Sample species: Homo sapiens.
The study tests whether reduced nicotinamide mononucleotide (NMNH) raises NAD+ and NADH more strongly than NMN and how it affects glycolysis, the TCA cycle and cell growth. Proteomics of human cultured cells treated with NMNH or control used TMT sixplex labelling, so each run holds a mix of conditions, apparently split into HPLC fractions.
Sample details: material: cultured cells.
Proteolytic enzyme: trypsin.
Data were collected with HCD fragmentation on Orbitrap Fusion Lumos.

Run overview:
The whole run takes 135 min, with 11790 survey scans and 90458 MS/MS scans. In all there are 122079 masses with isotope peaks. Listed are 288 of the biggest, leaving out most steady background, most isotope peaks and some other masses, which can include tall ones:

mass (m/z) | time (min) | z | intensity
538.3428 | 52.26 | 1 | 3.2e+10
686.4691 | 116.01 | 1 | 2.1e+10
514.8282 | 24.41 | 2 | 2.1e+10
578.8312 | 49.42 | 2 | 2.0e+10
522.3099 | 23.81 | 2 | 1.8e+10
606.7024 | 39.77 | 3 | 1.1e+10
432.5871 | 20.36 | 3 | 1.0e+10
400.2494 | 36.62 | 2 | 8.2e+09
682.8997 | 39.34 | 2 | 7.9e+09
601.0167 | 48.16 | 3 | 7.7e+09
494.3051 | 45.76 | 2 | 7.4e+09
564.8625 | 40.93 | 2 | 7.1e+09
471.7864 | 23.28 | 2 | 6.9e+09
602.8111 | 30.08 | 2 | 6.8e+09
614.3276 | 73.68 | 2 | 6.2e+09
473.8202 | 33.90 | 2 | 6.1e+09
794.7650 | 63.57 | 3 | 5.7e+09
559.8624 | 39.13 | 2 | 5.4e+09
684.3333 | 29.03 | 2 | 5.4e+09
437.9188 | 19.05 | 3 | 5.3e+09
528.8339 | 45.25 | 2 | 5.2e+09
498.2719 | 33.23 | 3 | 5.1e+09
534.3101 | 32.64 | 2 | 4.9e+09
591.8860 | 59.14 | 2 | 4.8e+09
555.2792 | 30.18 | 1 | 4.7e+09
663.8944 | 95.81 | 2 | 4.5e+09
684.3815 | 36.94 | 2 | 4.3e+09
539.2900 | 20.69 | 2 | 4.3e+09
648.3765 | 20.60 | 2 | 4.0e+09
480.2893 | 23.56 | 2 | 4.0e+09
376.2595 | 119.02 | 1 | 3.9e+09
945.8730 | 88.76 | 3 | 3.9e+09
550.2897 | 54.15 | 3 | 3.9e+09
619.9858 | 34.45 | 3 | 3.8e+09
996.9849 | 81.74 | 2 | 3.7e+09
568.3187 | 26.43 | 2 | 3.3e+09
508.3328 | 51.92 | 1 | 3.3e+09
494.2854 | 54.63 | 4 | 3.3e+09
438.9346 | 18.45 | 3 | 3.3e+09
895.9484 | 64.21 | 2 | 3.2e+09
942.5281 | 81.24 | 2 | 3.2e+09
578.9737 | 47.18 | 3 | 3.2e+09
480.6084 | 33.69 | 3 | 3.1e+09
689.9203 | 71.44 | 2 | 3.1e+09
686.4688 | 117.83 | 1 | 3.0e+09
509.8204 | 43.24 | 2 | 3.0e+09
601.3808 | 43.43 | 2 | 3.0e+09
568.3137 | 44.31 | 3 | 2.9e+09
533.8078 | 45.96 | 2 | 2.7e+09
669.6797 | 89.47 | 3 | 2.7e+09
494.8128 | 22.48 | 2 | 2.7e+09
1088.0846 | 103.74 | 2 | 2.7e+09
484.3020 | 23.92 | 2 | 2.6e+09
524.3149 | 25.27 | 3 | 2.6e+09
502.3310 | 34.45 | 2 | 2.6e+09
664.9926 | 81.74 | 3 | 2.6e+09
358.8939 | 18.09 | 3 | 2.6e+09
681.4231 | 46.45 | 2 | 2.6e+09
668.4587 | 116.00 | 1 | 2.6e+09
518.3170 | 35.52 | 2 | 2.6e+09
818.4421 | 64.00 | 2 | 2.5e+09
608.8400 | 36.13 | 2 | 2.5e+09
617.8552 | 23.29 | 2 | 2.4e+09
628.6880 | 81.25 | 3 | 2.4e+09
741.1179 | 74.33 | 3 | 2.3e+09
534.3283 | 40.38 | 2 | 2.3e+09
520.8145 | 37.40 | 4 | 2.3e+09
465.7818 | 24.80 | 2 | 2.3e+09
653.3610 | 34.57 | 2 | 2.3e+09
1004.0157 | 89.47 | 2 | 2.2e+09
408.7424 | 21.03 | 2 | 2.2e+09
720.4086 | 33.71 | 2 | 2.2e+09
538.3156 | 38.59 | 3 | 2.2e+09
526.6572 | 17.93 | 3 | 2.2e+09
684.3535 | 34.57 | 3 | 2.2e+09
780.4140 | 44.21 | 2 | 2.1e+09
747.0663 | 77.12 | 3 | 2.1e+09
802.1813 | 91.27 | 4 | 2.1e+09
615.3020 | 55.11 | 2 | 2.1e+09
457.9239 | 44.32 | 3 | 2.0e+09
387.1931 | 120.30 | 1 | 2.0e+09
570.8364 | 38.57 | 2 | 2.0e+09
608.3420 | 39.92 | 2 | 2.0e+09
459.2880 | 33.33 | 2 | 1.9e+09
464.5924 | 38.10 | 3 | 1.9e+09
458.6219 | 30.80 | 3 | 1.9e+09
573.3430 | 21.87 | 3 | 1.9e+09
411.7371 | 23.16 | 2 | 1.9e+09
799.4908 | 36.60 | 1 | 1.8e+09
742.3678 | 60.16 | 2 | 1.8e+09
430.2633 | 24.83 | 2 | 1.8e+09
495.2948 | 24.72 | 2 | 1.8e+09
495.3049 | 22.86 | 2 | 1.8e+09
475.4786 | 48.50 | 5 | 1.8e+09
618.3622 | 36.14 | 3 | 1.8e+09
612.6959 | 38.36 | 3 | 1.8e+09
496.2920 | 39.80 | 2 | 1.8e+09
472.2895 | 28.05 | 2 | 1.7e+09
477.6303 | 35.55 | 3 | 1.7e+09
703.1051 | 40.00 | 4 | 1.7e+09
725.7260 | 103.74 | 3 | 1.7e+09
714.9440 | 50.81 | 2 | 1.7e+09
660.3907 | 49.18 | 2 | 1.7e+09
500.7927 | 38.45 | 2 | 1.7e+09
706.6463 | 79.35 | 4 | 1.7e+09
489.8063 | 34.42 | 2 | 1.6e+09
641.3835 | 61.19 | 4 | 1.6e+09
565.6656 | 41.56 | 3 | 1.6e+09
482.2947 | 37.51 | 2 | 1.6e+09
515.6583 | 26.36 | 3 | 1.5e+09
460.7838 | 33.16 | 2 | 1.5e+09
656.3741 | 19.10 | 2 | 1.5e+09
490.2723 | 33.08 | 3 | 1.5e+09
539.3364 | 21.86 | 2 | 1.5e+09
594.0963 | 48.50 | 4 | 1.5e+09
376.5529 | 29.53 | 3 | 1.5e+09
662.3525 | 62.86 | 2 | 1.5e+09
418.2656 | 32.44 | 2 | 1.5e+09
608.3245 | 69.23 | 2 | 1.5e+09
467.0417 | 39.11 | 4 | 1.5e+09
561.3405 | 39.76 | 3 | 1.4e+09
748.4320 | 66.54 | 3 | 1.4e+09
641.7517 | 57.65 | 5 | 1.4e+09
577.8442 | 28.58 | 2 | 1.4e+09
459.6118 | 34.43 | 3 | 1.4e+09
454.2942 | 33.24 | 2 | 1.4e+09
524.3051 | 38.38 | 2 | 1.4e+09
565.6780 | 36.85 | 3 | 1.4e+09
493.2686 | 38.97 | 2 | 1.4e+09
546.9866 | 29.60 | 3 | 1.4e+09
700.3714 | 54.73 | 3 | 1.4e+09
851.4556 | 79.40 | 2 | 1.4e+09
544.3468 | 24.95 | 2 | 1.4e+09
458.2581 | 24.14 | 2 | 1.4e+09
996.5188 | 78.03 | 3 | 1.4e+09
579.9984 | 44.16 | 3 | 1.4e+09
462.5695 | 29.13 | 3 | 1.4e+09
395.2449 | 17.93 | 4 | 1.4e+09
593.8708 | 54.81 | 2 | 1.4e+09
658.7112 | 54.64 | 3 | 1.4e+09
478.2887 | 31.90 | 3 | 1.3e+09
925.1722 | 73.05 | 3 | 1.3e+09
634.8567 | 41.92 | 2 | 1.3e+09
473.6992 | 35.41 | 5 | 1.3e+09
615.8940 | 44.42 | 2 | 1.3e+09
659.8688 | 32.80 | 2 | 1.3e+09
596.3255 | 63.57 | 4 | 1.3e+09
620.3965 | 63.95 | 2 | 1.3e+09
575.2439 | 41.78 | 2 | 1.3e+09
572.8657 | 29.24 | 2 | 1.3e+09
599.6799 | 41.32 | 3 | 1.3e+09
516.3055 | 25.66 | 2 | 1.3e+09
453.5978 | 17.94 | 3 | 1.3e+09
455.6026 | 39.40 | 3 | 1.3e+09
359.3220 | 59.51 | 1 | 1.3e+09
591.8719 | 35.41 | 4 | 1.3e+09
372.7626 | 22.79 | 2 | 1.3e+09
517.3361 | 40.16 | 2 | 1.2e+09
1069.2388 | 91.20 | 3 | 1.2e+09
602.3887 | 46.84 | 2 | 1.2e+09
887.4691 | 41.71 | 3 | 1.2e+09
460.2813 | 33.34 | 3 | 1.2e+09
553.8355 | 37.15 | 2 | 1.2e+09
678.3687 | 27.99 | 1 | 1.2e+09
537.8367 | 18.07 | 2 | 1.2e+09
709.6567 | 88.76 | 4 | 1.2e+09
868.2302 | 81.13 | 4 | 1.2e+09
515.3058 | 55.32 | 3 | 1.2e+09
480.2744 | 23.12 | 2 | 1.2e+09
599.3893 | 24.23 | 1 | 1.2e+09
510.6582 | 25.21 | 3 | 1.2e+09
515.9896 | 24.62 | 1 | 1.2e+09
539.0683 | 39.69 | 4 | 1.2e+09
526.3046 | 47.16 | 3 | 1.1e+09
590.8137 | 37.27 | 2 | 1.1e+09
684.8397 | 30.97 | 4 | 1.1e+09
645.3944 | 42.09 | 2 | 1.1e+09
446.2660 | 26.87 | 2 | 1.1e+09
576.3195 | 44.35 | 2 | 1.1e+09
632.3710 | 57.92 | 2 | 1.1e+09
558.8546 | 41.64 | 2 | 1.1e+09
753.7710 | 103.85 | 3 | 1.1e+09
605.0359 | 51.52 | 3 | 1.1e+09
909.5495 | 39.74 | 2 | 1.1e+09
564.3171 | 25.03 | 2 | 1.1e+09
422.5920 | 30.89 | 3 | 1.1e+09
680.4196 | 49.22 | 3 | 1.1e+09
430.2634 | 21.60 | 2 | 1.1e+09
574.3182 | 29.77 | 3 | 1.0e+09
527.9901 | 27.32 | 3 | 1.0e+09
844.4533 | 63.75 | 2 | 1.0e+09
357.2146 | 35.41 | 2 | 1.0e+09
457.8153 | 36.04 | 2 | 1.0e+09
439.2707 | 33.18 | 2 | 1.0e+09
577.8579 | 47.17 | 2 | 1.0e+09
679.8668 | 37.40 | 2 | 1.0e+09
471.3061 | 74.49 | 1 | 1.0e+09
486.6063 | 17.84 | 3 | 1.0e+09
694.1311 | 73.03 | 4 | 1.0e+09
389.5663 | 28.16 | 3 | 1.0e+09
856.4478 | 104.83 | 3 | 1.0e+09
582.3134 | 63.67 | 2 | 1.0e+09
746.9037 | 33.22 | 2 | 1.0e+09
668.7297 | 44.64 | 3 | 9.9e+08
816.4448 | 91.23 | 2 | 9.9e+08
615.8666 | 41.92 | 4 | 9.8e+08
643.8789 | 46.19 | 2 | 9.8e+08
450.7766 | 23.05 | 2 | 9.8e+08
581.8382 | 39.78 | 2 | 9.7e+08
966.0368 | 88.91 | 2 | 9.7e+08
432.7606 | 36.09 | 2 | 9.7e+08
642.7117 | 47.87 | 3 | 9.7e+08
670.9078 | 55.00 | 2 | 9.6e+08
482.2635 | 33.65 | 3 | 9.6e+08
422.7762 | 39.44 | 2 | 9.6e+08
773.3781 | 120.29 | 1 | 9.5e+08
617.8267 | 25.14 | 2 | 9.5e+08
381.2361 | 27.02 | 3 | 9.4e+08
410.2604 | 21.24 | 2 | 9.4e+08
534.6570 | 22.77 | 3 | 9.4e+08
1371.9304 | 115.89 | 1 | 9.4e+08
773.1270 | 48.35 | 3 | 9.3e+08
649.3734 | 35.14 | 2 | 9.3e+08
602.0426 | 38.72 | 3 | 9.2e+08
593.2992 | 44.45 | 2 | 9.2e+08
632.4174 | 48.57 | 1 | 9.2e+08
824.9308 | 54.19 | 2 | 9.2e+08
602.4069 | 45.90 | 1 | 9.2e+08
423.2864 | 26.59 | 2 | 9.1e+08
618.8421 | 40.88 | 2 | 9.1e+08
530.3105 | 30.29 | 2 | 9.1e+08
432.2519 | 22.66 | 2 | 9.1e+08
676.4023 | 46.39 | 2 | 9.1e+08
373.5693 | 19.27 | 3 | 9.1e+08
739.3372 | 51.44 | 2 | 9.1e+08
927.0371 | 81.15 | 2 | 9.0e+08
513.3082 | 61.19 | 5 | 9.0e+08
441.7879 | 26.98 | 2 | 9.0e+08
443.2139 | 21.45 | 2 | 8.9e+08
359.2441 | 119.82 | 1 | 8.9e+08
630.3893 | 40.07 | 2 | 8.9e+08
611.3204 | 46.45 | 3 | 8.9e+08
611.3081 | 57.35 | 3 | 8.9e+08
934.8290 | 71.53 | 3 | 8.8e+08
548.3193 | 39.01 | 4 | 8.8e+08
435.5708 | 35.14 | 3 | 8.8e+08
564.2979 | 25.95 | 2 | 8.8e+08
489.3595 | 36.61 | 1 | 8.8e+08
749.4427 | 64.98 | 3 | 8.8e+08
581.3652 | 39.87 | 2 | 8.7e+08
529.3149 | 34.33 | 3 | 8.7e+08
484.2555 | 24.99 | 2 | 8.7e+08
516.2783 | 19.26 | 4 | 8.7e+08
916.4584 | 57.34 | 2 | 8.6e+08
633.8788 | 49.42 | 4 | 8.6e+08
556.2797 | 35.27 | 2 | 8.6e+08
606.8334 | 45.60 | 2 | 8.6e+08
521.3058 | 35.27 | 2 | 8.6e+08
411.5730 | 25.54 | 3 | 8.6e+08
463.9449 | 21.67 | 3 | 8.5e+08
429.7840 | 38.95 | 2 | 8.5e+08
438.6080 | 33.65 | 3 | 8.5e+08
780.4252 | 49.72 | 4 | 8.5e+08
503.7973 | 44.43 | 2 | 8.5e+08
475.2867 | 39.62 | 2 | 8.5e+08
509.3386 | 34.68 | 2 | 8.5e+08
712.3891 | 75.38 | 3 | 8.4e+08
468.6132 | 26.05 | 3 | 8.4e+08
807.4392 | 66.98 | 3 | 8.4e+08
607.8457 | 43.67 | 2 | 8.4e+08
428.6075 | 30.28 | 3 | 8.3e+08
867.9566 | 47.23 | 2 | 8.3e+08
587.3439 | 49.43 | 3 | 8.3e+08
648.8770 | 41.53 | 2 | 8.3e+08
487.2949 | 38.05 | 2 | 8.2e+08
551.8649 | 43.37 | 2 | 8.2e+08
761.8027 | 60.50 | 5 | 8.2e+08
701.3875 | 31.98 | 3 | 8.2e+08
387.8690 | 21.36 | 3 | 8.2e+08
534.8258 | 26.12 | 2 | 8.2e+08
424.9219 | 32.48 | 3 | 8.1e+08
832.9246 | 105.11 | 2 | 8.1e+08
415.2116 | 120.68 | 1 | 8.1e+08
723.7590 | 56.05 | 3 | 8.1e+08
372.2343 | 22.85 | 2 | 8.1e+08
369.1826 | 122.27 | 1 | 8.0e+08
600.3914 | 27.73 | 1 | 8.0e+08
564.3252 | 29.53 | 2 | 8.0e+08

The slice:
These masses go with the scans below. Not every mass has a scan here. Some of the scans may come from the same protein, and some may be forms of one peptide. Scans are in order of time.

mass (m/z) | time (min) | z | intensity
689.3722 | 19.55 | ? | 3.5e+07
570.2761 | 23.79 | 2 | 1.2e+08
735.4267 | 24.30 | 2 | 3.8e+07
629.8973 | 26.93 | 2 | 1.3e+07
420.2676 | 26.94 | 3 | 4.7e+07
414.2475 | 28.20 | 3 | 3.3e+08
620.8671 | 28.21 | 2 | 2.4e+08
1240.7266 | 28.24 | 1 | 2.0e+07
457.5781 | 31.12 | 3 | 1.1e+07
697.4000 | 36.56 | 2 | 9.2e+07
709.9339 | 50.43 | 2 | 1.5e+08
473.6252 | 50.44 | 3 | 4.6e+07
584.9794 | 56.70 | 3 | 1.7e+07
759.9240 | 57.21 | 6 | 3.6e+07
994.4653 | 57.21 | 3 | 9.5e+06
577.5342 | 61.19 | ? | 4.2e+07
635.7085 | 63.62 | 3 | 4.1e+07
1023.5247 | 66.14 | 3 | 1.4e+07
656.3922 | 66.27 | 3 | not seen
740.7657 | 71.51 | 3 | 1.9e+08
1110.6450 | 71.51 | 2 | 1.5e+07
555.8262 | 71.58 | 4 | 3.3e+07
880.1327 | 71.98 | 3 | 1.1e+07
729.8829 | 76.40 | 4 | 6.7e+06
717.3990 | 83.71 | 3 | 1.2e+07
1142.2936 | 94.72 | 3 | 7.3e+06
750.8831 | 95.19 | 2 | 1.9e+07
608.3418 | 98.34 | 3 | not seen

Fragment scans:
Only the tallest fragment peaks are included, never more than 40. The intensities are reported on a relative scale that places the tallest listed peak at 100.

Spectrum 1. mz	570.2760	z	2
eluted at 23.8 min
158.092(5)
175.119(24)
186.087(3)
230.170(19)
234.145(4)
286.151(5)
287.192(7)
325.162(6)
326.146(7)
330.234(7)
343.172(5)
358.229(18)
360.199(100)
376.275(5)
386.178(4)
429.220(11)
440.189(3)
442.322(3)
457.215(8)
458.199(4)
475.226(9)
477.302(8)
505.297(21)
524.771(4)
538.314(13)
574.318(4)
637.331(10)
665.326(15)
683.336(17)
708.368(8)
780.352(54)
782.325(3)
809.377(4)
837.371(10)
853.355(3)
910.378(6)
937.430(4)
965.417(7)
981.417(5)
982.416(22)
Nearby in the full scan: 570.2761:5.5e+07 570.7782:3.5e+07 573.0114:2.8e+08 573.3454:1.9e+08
Peptide: (+229.16)-GAFC(+57.02)N(+0.98)GQR
Confidence: 99%
Peak identities: 175.119 [y1]; 360.199 [y3]; 475.226 [y4]; 782.325 [y6]; 853.355 [y7]; 287.192 [b1]; 358.229 [b2]; 505.297 [b3]; 665.326 [b4]; 780.352 [b5]; 837.371 [b6]; 158.092 [y1-17]; 286.151 [y2-17]; 343.172 [y3-17]; 457.215 [y4-18]; 458.199 [y4-17]; 330.234 [a2]; 477.302 [a3]; 637.331 [a4]; 809.377 [a6]; 186.087 [int(GQ)]; 230.170 [tag ion]

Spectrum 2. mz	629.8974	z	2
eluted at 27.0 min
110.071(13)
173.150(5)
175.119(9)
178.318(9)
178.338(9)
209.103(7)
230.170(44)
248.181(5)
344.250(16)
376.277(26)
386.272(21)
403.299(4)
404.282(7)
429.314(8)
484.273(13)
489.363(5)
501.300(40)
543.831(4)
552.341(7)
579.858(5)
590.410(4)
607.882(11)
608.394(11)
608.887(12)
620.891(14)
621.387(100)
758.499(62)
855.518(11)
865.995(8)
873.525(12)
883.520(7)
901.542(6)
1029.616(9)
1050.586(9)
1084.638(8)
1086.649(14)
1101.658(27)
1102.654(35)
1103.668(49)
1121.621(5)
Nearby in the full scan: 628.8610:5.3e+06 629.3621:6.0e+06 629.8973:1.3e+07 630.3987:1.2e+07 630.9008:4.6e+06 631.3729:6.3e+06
Peptide: (+229.16)-RDPATLK(+229.16)
Confidence: 99%
Peak identities: 376.277 [y1]; 489.363 [y2]; 590.410 [y3]; 758.499 [y5]; 873.525 [y6]; 386.272 [b1]; 501.300 [b2]; 883.520 [b6]; 855.518 [y6-18]; 484.273 [b2-17]; 620.891 [prec-18^2+]; 621.387 [prec-17^2+]; 230.170 [tag ion]

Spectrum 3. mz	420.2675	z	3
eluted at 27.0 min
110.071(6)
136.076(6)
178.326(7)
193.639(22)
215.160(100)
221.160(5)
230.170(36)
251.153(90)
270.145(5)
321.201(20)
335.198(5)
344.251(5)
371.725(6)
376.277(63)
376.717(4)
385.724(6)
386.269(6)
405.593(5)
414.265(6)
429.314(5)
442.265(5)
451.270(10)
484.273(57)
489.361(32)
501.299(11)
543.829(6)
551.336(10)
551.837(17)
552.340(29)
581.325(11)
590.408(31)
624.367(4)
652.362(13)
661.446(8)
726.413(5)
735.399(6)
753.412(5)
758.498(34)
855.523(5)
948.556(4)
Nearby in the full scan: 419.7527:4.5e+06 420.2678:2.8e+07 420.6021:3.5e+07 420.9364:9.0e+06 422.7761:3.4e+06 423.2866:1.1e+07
Same neutral mass as scan 2, in a different charge state and at about the same time. Recurring here: that scan's b1, b2, y1, y2, y3 and y5.
Peptide: (+229.16)-RDPATLK(+229.16)
Confidence: 99%
Peak identities: 376.277 [y1]; 489.361 [y2]; 590.408 [y3]; 661.446 [y4]; 758.498 [y5]; 386.269 [b1]; 193.639 [b1^2+]; 501.299 [b2]; 251.153 [b2^2+]; 335.198 [b4^2+]; 385.724 [b5^2+]; 442.265 [b6^2+]; 855.523 [y6-18]; 484.273 [b2-17]; 581.325 [b3-17]; 652.362 [b4-17]; 753.412 [b5-17]; 376.717 [b5-18^2+]; 414.265 [prec-18^3+]; 270.145 [int(PAT)]; 230.170 [tag ion]

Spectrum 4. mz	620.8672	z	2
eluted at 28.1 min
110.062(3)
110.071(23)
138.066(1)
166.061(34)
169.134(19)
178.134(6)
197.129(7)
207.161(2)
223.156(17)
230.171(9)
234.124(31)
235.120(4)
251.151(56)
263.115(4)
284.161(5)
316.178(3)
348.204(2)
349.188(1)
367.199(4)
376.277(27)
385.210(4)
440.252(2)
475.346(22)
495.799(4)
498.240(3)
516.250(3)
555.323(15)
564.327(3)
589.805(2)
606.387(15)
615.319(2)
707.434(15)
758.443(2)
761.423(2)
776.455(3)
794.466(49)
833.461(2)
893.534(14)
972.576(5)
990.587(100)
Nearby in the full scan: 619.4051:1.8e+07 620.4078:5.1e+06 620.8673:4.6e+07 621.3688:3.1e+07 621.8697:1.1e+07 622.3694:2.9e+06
Peptide: IHPVSTMVK(+229.16)
Confidence: 99%
Peak identities: 376.277 [y1]; 475.346 [y2]; 606.387 [y3]; 707.434 [y4]; 794.466 [y5]; 893.534 [y6]; 990.587 [y7]; 495.799 [y7^2+]; 564.327 [y8^2+]; 251.151 [b2]; 348.204 [b3]; 776.455 [y5-18]; 972.576 [y7-18]; 555.323 [y8-18^2+]; 223.156 [a2]; 169.134 [int(PV-28)]; 197.129 [int(PV)]; 235.120 [int(HP)]; 284.161 [int(PVS)]; 385.210 [int(PVST)]; 516.250 [int(PVSTM)]; 615.319 [int(PVSTMV)]; 110.071 [immonium H]; 230.171 [tag ion]

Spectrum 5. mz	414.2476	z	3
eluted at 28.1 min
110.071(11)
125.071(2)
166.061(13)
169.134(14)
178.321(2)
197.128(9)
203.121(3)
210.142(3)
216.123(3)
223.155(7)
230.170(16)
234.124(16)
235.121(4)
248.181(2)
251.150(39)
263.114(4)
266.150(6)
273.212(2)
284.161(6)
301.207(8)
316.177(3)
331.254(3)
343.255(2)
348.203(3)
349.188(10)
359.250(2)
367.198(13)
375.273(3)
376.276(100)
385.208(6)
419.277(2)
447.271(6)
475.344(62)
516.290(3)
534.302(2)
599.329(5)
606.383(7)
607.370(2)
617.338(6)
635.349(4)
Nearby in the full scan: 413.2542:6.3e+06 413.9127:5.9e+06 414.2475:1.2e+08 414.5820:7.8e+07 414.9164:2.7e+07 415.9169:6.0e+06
The same neutral mass as scan 4, in a different charge state and at about the same time. Recurring here: scan 4's b2, b3, y1, y2 and y3.
Peptide: IHPVSTMVK(+229.16)
Confidence: 99%
Peak identities: 376.276 [y1]; 475.344 [y2]; 606.383 [y3]; 251.150 [b2]; 348.203 [b3]; 447.271 [b4]; 534.302 [b5]; 635.349 [b6]; 359.250 [y1-17]; 516.290 [b5-18]; 617.338 [b6-18]; 223.155 [a2]; 419.277 [a4]; 169.134 [int(PV-28)]; 197.128 [int(PV)]; 235.121 [int(HP)]; 266.150 [int(PVS-18)]; 284.161 [int(PVS)]; 385.208 [int(PVST)]; 110.071 [immonium H]; 230.170 [tag ion]

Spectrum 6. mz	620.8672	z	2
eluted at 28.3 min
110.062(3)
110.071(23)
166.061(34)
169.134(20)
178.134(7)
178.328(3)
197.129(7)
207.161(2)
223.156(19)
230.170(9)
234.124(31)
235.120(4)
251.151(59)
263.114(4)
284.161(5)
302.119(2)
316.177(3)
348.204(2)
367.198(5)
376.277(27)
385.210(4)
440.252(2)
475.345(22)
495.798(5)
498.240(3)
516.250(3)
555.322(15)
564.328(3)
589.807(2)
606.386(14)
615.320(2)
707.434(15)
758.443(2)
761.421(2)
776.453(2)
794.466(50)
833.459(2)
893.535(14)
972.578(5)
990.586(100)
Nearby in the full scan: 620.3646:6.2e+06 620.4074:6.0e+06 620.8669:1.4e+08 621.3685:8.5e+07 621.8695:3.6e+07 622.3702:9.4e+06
Same precursor as scan 4 and at about the same time. The peaks in common include that scan's y2, y3, y4, y5, y6, y7, y7^2+ and y8^2+.
Peptide: IHPVSTMVK(+229.16)
Confidence: 99%
Peak identities: 376.277 [y1]; 475.345 [y2]; 606.386 [y3]; 707.434 [y4]; 794.466 [y5]; 893.535 [y6]; 990.586 [y7]; 495.798 [y7^2+]; 564.328 [y8^2+]; 251.151 [b2]; 348.204 [b3]; 776.453 [y5-18]; 972.578 [y7-18]; 555.322 [y8-18^2+]; 223.156 [a2]; 169.134 [int(PV-28)]; 197.129 [int(PV)]; 235.120 [int(HP)]; 284.161 [int(PVS)]; 385.210 [int(PVST)]; 516.250 [int(PVSTM)]; 615.320 [int(PVSTMV)]; 110.071 [immonium H]; 230.170 [tag ion]

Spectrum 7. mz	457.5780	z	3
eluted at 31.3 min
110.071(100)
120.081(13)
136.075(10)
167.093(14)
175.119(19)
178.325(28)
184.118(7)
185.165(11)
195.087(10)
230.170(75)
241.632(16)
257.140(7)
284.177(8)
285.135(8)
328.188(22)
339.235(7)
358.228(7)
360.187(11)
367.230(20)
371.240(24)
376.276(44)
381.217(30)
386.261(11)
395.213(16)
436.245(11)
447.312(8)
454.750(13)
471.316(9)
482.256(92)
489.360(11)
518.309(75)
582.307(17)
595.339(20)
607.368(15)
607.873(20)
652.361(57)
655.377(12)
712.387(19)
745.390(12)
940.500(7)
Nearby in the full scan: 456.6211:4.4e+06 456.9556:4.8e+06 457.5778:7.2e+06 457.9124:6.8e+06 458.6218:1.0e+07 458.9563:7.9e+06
Peptide: (+229.16)-HDLGHFM(+15.99)LR
Confidence: 99%
Peak identities: 175.119 [y1]; 582.307 [y4]; 360.187 [y5^2+]; 367.230 [b1]; 184.118 [b1^2+]; 482.256 [b2]; 241.632 [b2^2+]; 595.339 [b3]; 652.361 [b4]; 395.213 [b5^2+]; 371.240 [y3-64]; 518.309 [y4-64]; 328.188 [y5-64^2+]; 712.387 [y6-64]; 940.500 [y8-64]; 339.235 [a1]; 436.245 [prec-64^3+]; 167.093 [int(GH-28)]; 195.087 [int(GH)]; 257.140 [int(HF-28)]; 285.135 [int(HF)]; 110.071 [immonium H]; 120.081 [immonium F]; 230.170 [tag ion]

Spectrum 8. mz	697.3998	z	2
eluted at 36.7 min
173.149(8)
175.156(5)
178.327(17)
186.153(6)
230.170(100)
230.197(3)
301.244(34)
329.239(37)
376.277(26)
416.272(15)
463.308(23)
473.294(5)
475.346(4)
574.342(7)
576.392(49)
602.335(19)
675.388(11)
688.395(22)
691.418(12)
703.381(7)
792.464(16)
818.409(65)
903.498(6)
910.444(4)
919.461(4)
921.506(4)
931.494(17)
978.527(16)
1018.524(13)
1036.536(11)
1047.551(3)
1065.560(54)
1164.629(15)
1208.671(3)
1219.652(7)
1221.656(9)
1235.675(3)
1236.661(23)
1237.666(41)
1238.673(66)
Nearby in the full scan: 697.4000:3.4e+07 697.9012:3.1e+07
Peptide: (+229.16)-VSGETDLSK(+229.16)
Confidence: 99%
Peak identities: 376.277 [y1]; 463.308 [y2]; 576.392 [y3]; 691.418 [y4]; 792.464 [y5]; 921.506 [y6]; 978.527 [y7]; 1065.560 [y8]; 329.239 [b1]; 416.272 [b2]; 473.294 [b3]; 602.335 [b4]; 703.381 [b5]; 818.409 [b6]; 931.494 [b7]; 1018.524 [b8]; 903.498 [y6-18]; 1047.551 [y8-18]; 301.244 [a1]; 574.342 [a4]; 675.388 [a5]; 688.395 [prec-18^2+]; 230.170 [tag ion]

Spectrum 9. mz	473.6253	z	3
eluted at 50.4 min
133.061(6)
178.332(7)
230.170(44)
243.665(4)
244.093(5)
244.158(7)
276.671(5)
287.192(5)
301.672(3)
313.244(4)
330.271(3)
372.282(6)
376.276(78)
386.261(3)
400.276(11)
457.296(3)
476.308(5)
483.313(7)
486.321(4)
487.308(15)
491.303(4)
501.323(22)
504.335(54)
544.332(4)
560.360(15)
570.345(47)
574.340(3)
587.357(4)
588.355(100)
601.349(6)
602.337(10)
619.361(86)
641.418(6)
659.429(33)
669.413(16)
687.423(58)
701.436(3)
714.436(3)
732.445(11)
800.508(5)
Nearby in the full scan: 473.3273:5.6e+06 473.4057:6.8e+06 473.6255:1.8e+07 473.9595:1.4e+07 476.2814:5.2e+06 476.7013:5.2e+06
Peptide: (+229.16)-GLTSVIN(+0.98)QK(+229.16)
Confidence: 99%
Peak identities: 376.276 [y1]; 504.335 [y2]; 619.361 [y3]; 732.445 [y4]; 287.192 [b1]; 400.276 [b2]; 501.323 [b3]; 588.355 [b4]; 687.423 [b5]; 800.508 [b6]; 486.321 [y2-18]; 487.308 [y2-17]; 244.158 [y2-17^2+]; 601.349 [y3-18]; 602.337 [y3-17]; 301.672 [y3-17^2+]; 714.436 [y4-18]; 483.313 [b3-18]; 570.345 [b4-18]; 669.413 [b5-18]; 372.282 [a2]; 560.360 [a4]; 659.429 [a5]; 244.093 [int(N(+0.98)Q)]; 230.170 [tag ion]

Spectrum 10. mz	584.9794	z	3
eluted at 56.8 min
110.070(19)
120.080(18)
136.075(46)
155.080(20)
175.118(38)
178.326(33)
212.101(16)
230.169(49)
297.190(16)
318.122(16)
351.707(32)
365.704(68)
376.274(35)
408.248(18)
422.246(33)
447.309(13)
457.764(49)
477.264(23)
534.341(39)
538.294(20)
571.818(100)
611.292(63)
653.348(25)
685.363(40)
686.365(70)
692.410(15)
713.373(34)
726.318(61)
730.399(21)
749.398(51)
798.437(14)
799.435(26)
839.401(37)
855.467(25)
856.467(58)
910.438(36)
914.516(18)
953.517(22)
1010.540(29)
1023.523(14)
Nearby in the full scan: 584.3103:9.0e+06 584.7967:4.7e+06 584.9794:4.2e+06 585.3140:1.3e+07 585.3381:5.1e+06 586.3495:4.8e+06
Peptide: (+229.16)-RSGAELALDYLC(+57.02)R
Confidence: 99%
Peak identities: 175.118 [y1]; 611.292 [y4]; 726.318 [y5]; 839.401 [y6]; 910.438 [y7]; 1023.523 [y8]; 730.399 [b5]; 365.704 [b5^2+]; 422.246 [b6^2+]; 914.516 [b7]; 457.764 [b7^2+]; 571.818 [b9^2+]; 653.348 [b10^2+]; 318.122 [y2-17]; 713.373 [b5-17]; 136.075 [immonium Y]; 230.169 [tag ion]

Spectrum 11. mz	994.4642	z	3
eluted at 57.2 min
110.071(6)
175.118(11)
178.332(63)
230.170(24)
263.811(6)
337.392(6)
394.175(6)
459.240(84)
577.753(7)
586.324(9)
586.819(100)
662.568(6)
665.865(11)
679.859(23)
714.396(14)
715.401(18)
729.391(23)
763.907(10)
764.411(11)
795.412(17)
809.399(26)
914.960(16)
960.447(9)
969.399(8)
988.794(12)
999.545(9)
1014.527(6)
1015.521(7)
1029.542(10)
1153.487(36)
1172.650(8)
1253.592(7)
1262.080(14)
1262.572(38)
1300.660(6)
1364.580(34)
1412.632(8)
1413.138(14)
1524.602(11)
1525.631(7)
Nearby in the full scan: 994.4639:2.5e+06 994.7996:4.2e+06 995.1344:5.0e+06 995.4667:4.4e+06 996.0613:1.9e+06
Peptide: (+229.16)-GGDPK(+229.16)SGDWVC(+57.02)PNPSC(+57.02)GNMNFAR
Confidence: 90%
Peak identities: 175.118 [y1]; 969.399 [y8]; 1153.487 [y10]; 1364.580 [y12]; 1524.602 [y13]; 1262.080 [y20^2+]; 459.240 [b3]; 586.819 [b8^2+]; 679.859 [b9^2+]; 729.391 [b10^2+]; 914.960 [b13^2+]; 988.794 [prec-17^3+]; 714.396 [int(PK(+229.16)SGD)]; 230.170 [tag ion]; 1262.572 [y20^2+ isotope]

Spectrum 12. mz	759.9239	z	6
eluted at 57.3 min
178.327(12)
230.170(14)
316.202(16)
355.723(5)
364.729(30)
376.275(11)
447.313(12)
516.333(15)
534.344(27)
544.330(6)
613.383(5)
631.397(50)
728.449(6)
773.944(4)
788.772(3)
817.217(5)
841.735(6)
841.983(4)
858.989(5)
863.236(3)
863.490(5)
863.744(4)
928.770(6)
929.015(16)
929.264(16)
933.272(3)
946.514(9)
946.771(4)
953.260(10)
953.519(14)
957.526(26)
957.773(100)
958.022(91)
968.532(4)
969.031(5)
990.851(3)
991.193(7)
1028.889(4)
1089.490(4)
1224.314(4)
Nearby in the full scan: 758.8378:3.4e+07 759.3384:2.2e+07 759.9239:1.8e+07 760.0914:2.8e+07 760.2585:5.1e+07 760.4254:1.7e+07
Peptide: TGK(+229.16)PMINLYTDK(+229.16)DTGK(+229.16)PK(+229.16)GEATVSFDDPPSAK(+229.16)
Confidence: 90%
Peak identities: 376.275 [y1]; 447.313 [y2]; 534.344 [y3]; 631.397 [y4]; 316.202 [y4^2+]; 728.449 [y5]; 364.729 [y5^2+]; 516.333 [b3]; 613.383 [b4]; 968.532 [b13^2+]; 355.723 [y5-18^2+]; 544.330 [int(K(+229.16)GE)]; 230.170 [tag ion]; 969.031 [b13^2+ isotope]

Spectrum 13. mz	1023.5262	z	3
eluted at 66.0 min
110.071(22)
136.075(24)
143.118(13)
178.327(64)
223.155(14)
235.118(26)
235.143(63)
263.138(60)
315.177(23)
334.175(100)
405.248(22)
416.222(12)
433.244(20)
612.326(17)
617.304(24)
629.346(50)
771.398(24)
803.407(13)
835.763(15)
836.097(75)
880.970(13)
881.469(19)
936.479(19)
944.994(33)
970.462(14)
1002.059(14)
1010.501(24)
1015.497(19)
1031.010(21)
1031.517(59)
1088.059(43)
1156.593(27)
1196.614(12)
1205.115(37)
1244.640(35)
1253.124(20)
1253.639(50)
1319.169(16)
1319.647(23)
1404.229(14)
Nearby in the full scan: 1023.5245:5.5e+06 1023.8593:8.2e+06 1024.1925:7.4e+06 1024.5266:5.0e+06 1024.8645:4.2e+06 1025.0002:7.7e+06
Peptide: YVAVMPPHIGDQPLTGAYTVTLDGRGPSR
Confidence: 90%
Peak identities: 416.222 [y4]; 629.346 [y6]; 315.177 [y6^2+]; 880.970 [y17^2+]; 944.994 [y18^2+]; 1031.010 [y20^2+]; 263.138 [b2]; 334.175 [b3]; 433.244 [b4]; 936.479 [y18-17^2+]; 1244.640 [y24-17^2+]; 235.143 [a2]; 405.248 [a4]; 235.118 [int(PH)]; 617.304 [int(PPHIGD)]; 110.071 [immonium H]; 136.075 [immonium Y]; 881.469 [y17^2+ isotope]

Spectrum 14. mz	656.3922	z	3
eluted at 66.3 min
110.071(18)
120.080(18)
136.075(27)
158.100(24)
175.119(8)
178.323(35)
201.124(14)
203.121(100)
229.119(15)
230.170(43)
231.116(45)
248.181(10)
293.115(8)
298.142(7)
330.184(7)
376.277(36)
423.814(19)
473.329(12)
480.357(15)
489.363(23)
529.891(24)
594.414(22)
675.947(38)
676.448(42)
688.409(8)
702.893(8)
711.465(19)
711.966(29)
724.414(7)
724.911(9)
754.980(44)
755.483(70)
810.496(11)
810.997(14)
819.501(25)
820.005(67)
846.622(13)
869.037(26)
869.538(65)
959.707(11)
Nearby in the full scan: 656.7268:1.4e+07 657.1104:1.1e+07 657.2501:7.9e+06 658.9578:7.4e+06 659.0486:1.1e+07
Peptide: MVVESAYEVIK(+229.16)LK(+229.16)
Confidence: 99%
Peak identities: 376.277 [y1]; 489.363 [y2]; 846.622 [y3]; 423.814 [y3^2+]; 959.707 [y4]; 480.357 [y4^2+]; 529.891 [y5^2+]; 594.414 [y6^2+]; 675.947 [y7^2+]; 711.465 [y8^2+]; 754.980 [y9^2+]; 819.501 [y10^2+]; 869.037 [y11^2+]; 231.116 [b2]; 330.184 [b3]; 810.496 [y10-18^2+]; 203.121 [a2]; 201.124 [int(VE-28)]; 229.119 [int(VE)]; 293.115 [int(YE)]; 136.075 [immonium Y]; 230.170 [tag ion]; 676.448 [y7^2+ isotope]; 711.966 [y8^2+ isotope]; 755.483 [y9^2+ isotope]; 810.997 [y10-18^2+ isotope]

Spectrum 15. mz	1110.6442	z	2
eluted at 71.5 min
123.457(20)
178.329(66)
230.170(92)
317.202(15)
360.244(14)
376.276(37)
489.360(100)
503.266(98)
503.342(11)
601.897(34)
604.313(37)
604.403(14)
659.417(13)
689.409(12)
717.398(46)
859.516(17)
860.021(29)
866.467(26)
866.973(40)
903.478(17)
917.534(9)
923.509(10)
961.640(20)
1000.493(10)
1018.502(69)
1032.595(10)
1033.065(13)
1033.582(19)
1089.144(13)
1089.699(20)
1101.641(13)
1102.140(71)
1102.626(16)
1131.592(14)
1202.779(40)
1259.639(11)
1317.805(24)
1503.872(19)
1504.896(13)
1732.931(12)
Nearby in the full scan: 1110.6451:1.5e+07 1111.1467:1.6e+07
Peptide: (+229.16)-SADTLWDIQK(+229.16)DLK(+229.16)
Confidence: 99%
Peak identities: 376.276 [y1]; 489.360 [y2]; 961.640 [y4]; 1089.699 [y5]; 1202.779 [y6]; 601.897 [y6^2+]; 1317.805 [y7]; 659.417 [y7^2+]; 859.516 [y10^2+]; 317.202 [b1]; 503.266 [b3]; 604.313 [b4]; 717.398 [b5]; 903.478 [b6]; 1018.502 [b7]; 1131.592 [b8]; 1259.639 [b9]; 866.467 [b11^2+]; 1000.493 [b7-18]; 360.244 [a2]; 1101.641 [prec-18^2+]; 1102.140 [prec-17^2+]; 230.170 [tag ion]; 860.021 [y10^2+ isotope]; 866.973 [b11^2+ isotope]

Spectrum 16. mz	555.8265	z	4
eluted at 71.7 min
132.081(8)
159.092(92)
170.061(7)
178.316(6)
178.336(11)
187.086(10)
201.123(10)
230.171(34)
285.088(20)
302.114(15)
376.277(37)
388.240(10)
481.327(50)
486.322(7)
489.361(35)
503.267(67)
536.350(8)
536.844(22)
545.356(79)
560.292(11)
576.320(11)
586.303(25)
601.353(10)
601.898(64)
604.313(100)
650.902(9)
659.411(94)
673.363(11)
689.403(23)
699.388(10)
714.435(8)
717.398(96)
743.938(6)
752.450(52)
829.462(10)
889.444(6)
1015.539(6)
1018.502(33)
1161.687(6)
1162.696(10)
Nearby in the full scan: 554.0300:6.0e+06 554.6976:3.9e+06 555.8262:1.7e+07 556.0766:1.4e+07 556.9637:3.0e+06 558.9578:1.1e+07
Same neutral mass as scan 15, at another charge and at about the same time. The peaks in common include that scan's b3, b4, b5, b7, y1, y2, y6^2+ and y7^2+.
Peptide: (+229.16)-SADTLWDIQK(+229.16)DLK(+229.16)
Confidence: 99%
Peak identities: 376.277 [y1]; 489.361 [y2]; 481.327 [y4^2+]; 545.356 [y5^2+]; 601.898 [y6^2+]; 659.411 [y7^2+]; 752.450 [y8^2+]; 388.240 [b2]; 503.267 [b3]; 604.313 [b4]; 717.398 [b5]; 1018.502 [b7]; 536.350 [y5-18^2+]; 536.844 [y5-17^2+]; 650.902 [y7-17^2+]; 743.938 [y8-17^2+]; 586.303 [b4-18]; 699.388 [b5-18]; 576.320 [a4]; 689.403 [a5]; 302.114 [int(WD)]; 486.322 [int(QK(+229.16))]; 601.353 [int(QK(+229.16)D)]; 714.435 [int(DIQK(+229.16))]; 159.092 [immonium W]; 230.171 [tag ion]

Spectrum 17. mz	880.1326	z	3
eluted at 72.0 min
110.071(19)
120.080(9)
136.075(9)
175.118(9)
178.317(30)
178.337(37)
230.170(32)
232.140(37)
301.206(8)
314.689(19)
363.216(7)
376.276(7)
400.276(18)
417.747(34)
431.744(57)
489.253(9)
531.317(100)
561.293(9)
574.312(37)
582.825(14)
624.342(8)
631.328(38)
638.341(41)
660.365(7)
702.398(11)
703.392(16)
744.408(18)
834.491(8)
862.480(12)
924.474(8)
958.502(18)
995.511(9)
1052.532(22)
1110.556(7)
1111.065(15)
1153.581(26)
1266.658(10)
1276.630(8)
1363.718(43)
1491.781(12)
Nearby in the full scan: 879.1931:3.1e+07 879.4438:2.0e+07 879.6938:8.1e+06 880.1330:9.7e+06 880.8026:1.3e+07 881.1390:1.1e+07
Peptide: (+229.16)-AVMPPHIGDQPLTGAYTVTLDGR
Confidence: 99%
Peak identities: 175.118 [y1]; 232.140 [y2]; 561.293 [y5]; 660.365 [y6]; 924.474 [y8]; 995.511 [y9]; 1052.532 [y10]; 1153.581 [y11]; 1266.658 [y12]; 1363.718 [y13]; 1491.781 [y14]; 301.206 [b1]; 400.276 [b2]; 531.317 [b3]; 862.480 [b6]; 431.744 [b6^2+]; 574.312 [b9^2+]; 638.341 [b10^2+]; 489.253 [y9-18^2+]; 1111.065 [y21-18^2+]; 110.071 [immonium H]; 136.075 [immonium Y]; 230.170 [tag ion]

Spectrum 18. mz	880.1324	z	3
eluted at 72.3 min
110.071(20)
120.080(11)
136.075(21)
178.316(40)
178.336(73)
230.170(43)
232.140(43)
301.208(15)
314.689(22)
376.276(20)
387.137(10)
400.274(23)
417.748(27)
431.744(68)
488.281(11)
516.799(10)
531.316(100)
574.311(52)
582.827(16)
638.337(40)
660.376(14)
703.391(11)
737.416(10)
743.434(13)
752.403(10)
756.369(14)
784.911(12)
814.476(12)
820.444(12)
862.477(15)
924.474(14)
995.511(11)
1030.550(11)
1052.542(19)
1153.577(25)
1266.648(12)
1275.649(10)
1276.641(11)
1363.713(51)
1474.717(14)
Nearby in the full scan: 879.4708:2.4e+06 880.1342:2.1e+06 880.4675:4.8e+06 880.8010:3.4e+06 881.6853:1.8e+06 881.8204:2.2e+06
Same precursor as scan 17 and at about the same time. Recurring here: scan 17's y2, y6, y8, y9, y10, y11, y12 and y13.
Peptide: (+229.16)-AVMPPHIGDQPLTGAYTVTLDGR
Confidence: 99%
Peak identities: 232.140 [y2]; 660.376 [y6]; 924.474 [y8]; 995.511 [y9]; 1052.542 [y10]; 1153.577 [y11]; 1266.648 [y12]; 1363.713 [y13]; 301.208 [b1]; 400.274 [b2]; 531.316 [b3]; 862.477 [b6]; 431.744 [b6^2+]; 488.281 [b7^2+]; 516.799 [b8^2+]; 574.311 [b9^2+]; 1275.649 [b10]; 638.337 [b10^2+]; 784.911 [b13-18^2+]; 1030.550 [b18-18^2+]; 110.071 [immonium H]; 136.075 [immonium Y]; 230.170 [tag ion]

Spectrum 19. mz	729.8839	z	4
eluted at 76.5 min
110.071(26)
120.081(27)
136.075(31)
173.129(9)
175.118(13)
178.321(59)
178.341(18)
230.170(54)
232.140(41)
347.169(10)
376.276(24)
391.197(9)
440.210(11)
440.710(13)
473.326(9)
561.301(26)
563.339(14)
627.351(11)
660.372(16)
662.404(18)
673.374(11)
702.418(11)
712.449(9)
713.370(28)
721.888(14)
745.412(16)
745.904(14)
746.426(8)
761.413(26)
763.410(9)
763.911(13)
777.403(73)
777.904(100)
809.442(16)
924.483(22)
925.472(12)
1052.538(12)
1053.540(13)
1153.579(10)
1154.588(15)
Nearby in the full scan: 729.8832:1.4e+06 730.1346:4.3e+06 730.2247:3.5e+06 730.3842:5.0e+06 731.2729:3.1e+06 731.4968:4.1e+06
Compared with scan 17, the neutral mass is about 278.13 Da heavier. The peaks in common include that scan's y1, y2, y5, y6, y8, y10 and y11. Shifted by that mass, divided by the ion's charge: that scan's b3 to 809.442 (b5 here), b9^2+ to 713.370 (b11^2+ here), b10^2+ to 777.403 (b12^2+ here).
Peptide: (+229.16)-YVAVM(+15.99)PPHIGDQPLTGAYTVTLDGR
Confidence: 99%
Peak identities: 175.118 [y1]; 232.140 [y2]; 347.169 [y3]; 561.301 [y5]; 660.372 [y6]; 761.413 [y7]; 924.483 [y8]; 1052.538 [y10]; 1153.579 [y11]; 563.339 [b3]; 662.404 [b4]; 809.442 [b5]; 627.351 [b9^2+]; 713.370 [b11^2+]; 777.403 [b12^2+]; 110.071 [immonium H]; 136.075 [immonium Y]; 230.170 [tag ion]; 777.904 [b12^2+ isotope]; 1053.540 [y10 isotope]

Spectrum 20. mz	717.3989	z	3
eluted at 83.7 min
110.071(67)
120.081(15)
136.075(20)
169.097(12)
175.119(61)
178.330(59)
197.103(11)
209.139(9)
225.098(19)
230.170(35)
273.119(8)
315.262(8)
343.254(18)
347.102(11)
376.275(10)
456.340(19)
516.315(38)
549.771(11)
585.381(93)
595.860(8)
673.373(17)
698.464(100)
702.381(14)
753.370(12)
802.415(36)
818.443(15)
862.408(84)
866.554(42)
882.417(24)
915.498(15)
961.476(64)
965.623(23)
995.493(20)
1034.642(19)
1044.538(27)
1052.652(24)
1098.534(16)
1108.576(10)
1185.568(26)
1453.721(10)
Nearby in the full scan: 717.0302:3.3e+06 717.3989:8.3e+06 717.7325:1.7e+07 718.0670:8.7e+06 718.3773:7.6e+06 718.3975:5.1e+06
Peptide: (+229.16)-LLEIPAVSHVC(+57.02)ADLLDR
Confidence: 99%
Peak identities: 175.119 [y1]; 516.315 [y4]; 702.381 [y6]; 862.408 [y7]; 961.476 [y8]; 1098.534 [y9]; 549.771 [y9^2+]; 1185.568 [y10]; 343.254 [b1]; 456.340 [b2]; 585.381 [b3]; 698.464 [b4]; 866.554 [b6]; 965.623 [b7]; 1052.652 [b8]; 273.119 [y2-17]; 1034.642 [b8-18]; 315.262 [a1]; 169.097 [int(PA)]; 197.103 [int(SH-28)]; 225.098 [int(SH)]; 347.102 [int(C(+57.02)AD)]; 110.071 [immonium H]; 230.170 [tag ion]

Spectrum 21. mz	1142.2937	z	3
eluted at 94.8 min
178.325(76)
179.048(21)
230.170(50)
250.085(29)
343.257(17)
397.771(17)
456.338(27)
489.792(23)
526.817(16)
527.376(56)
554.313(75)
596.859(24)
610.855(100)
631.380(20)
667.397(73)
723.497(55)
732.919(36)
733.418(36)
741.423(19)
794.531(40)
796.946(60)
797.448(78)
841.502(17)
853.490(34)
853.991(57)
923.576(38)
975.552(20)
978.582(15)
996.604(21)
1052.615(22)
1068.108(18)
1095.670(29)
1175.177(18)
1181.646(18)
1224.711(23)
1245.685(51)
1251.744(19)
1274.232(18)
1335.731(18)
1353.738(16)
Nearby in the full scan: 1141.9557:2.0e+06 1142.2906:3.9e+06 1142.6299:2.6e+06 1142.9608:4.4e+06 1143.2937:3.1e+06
Peptide: (+229.16)-LIAPVAEEEATVPNNK(+229.16)ITVVGVGQVGMAC(+57.02)
Confidence: 99%
Peak identities: 179.048 [y1]; 250.085 [y2]; 343.257 [b1]; 456.338 [b2]; 527.376 [b3]; 723.497 [b5]; 794.531 [b6]; 923.576 [b7]; 1052.615 [b8]; 1181.646 [b9]; 1353.738 [b11]; 1068.108 [b16^2+]; 1175.177 [b18^2+]; 1224.711 [b19^2+]; 1274.232 [b20^2+]; 1335.731 [b11-18]; 230.170 [tag ion]

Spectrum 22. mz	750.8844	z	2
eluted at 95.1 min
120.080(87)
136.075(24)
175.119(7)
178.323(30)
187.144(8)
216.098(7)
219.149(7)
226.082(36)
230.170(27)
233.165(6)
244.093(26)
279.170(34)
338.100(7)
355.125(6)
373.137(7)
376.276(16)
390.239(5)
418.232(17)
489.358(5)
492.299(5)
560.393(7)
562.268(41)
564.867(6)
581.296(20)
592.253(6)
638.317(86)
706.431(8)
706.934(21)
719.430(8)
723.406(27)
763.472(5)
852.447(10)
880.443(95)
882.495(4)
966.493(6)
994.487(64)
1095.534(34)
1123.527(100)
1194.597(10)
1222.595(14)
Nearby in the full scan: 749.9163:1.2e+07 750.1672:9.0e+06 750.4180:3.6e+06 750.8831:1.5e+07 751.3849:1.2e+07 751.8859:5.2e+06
Peptide: (+229.16)-GMYGIENEVFL
Confidence: 99%
Peak identities: 279.170 [y2]; 418.232 [b2]; 581.296 [b3]; 638.317 [b4]; 880.443 [b6]; 994.487 [b7]; 1123.527 [b8]; 1222.595 [b9]; 390.239 [a2]; 852.447 [a6]; 966.493 [a7]; 1095.534 [a8]; 1194.597 [a9]; 216.098 [int(EN-28)]; 226.082 [int(EN-18)]; 244.093 [int(EN)]; 355.125 [int(ENE-18)]; 373.137 [int(ENE)]; 120.080 [immonium F]; 136.075 [immonium Y]; 230.170 [tag ion]

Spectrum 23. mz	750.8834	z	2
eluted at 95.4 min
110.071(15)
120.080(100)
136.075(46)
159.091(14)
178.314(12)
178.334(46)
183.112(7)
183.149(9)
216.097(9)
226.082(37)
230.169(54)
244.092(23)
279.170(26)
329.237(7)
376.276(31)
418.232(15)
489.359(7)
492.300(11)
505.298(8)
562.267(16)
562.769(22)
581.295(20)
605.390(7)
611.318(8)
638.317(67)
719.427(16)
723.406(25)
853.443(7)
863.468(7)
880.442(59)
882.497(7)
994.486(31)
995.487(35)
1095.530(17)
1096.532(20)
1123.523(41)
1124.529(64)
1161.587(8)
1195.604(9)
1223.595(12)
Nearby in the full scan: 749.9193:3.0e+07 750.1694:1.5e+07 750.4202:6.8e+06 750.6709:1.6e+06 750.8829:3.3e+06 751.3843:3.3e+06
The same precursor as scan 22 and at about the same time. Recurring here: scan 22's b2, b3, b4, b6, b7, b8 and y2.
Peptide: (+229.16)-GMYGIENEVFL
Confidence: 99%
Peak identities: 279.170 [y2]; 418.232 [b2]; 581.295 [b3]; 638.317 [b4]; 880.442 [b6]; 994.486 [b7]; 1123.523 [b8]; 1095.530 [a8]; 216.097 [int(EN-28)]; 226.082 [int(EN-18)]; 244.092 [int(EN)]; 120.080 [immonium F]; 136.075 [immonium Y]; 230.169 [tag ion]; 995.487 [b7 isotope]; 1096.532 [a8 isotope]

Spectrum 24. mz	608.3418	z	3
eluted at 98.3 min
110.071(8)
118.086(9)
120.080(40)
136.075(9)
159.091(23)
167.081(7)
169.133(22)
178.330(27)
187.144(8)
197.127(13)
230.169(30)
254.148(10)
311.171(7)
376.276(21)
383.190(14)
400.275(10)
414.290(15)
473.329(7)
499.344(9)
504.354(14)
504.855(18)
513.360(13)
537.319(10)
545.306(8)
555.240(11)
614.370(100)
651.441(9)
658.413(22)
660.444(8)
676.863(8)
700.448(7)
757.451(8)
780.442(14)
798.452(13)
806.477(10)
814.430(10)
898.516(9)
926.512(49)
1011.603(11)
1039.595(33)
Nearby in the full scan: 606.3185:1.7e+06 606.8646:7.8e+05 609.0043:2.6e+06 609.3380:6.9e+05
Peptide: (+229.16)-VGLDPSQLPVGENGIV
Confidence: 90%
Peak identities: 118.086 [y1]; 499.344 [b3]; 614.370 [b4]; 798.452 [b6]; 926.512 [b7]; 1039.595 [b8]; 780.442 [b6-18]; 898.516 [a7]; 1011.603 [a8]; 254.148 [int(PVG)]; 383.190 [int(GLDP)]; 230.169 [tag ion]

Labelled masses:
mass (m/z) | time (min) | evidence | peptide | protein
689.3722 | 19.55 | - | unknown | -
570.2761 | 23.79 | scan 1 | (+229.16)-GAFC(+57.02)N(+0.98)GQR | IMPA2
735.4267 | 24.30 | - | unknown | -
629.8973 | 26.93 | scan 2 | (+229.16)-RDPATLK(+229.16) | IMPA2
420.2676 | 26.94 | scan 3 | (+229.16)-RDPATLK(+229.16) | IMPA2
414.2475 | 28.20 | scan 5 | IHPVSTMVK(+229.16) | LDHB
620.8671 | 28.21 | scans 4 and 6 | IHPVSTMVK(+229.16) | LDHB
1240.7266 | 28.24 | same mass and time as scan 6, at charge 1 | IHPVSTMVK(+229.16) | LDHB
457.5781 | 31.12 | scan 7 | (+229.16)-HDLGHFM(+15.99)LR | BLVRB
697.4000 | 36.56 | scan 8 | (+229.16)-VSGETDLSK(+229.16) | IMPA2
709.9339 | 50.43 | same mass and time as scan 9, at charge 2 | (+229.16)-GLTSVIN(+0.98)QK(+229.16) | LDHB
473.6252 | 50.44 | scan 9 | (+229.16)-GLTSVIN(+0.98)QK(+229.16) | LDHB
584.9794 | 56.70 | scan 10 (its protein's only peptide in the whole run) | (+229.16)-RSGAELALDYLC(+57.02)R | CHLSN (rests on one peptide)
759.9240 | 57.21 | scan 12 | TGK(+229.16)PMINLYTDK(+229.16)DTGK(+229.16)PK(+229.16)GEATVSFDDPPSAK(+229.16) | TAF15
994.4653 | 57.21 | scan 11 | (+229.16)-GGDPK(+229.16)SGDWVC(+57.02)PNPSC(+57.02)GNMNFAR | TAF15
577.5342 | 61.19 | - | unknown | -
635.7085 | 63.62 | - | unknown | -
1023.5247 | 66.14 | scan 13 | YVAVMPPHIGDQPLTGAYTVTLDGRGPSR | BLVRB
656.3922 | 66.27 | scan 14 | MVVESAYEVIK(+229.16)LK(+229.16) | LDHB
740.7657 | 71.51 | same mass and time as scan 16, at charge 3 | (+229.16)-SADTLWDIQK(+229.16)DLK(+229.16) | LDHB
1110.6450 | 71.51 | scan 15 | (+229.16)-SADTLWDIQK(+229.16)DLK(+229.16) | LDHB
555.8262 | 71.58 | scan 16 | (+229.16)-SADTLWDIQK(+229.16)DLK(+229.16) | LDHB
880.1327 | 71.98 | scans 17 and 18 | (+229.16)-AVMPPHIGDQPLTGAYTVTLDGR | BLVRB
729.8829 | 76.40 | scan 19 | (+229.16)-YVAVM(+15.99)PPHIGDQPLTGAYTVTLDGR | BLVRB
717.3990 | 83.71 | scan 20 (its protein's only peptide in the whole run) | (+229.16)-LLEIPAVSHVC(+57.02)ADLLDR | ZBTB7A (rests on one peptide)
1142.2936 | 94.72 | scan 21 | (+229.16)-LIAPVAEEEATVPNNK(+229.16)ITVVGVGQVGMAC(+57.02) | LDHB
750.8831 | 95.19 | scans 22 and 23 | (+229.16)-GMYGIENEVFL | LDHB
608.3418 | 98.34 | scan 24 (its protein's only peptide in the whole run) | (+229.16)-VGLDPSQLPVGENGIV | APIP (rests on one peptide)

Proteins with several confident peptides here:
- Scans 1, 2, 3 and 8: 3 peptides of Inositol monophosphatase 2 (IMPA2, O14732). These scans cover residues 149-156, 159-167 and 178-184 of its 288 residues.
- Scans 4, 5, 6, 9, 14, 15, 16, 21, 22 and 23: 6 peptides of L-lactate dehydrogenase B chain (LDHB, P07195). These scans cover residues 8-36, 234-246, 271-290, 300-308 and 320-332 of its 334 residues.
- Scans 7, 13, 17, 18 and 19: 4 peptides of Flavin reductase (NADPH) (BLVRB, P30043). These scans cover residues 146-174 and 179-187 of its 206 residues.
- Scans 11 and 12: 2 peptides of TATA-binding protein-associated factor 2N (TAF15, Q92804). These scans cover residues 266-297 and 350-372 of its 592 residues.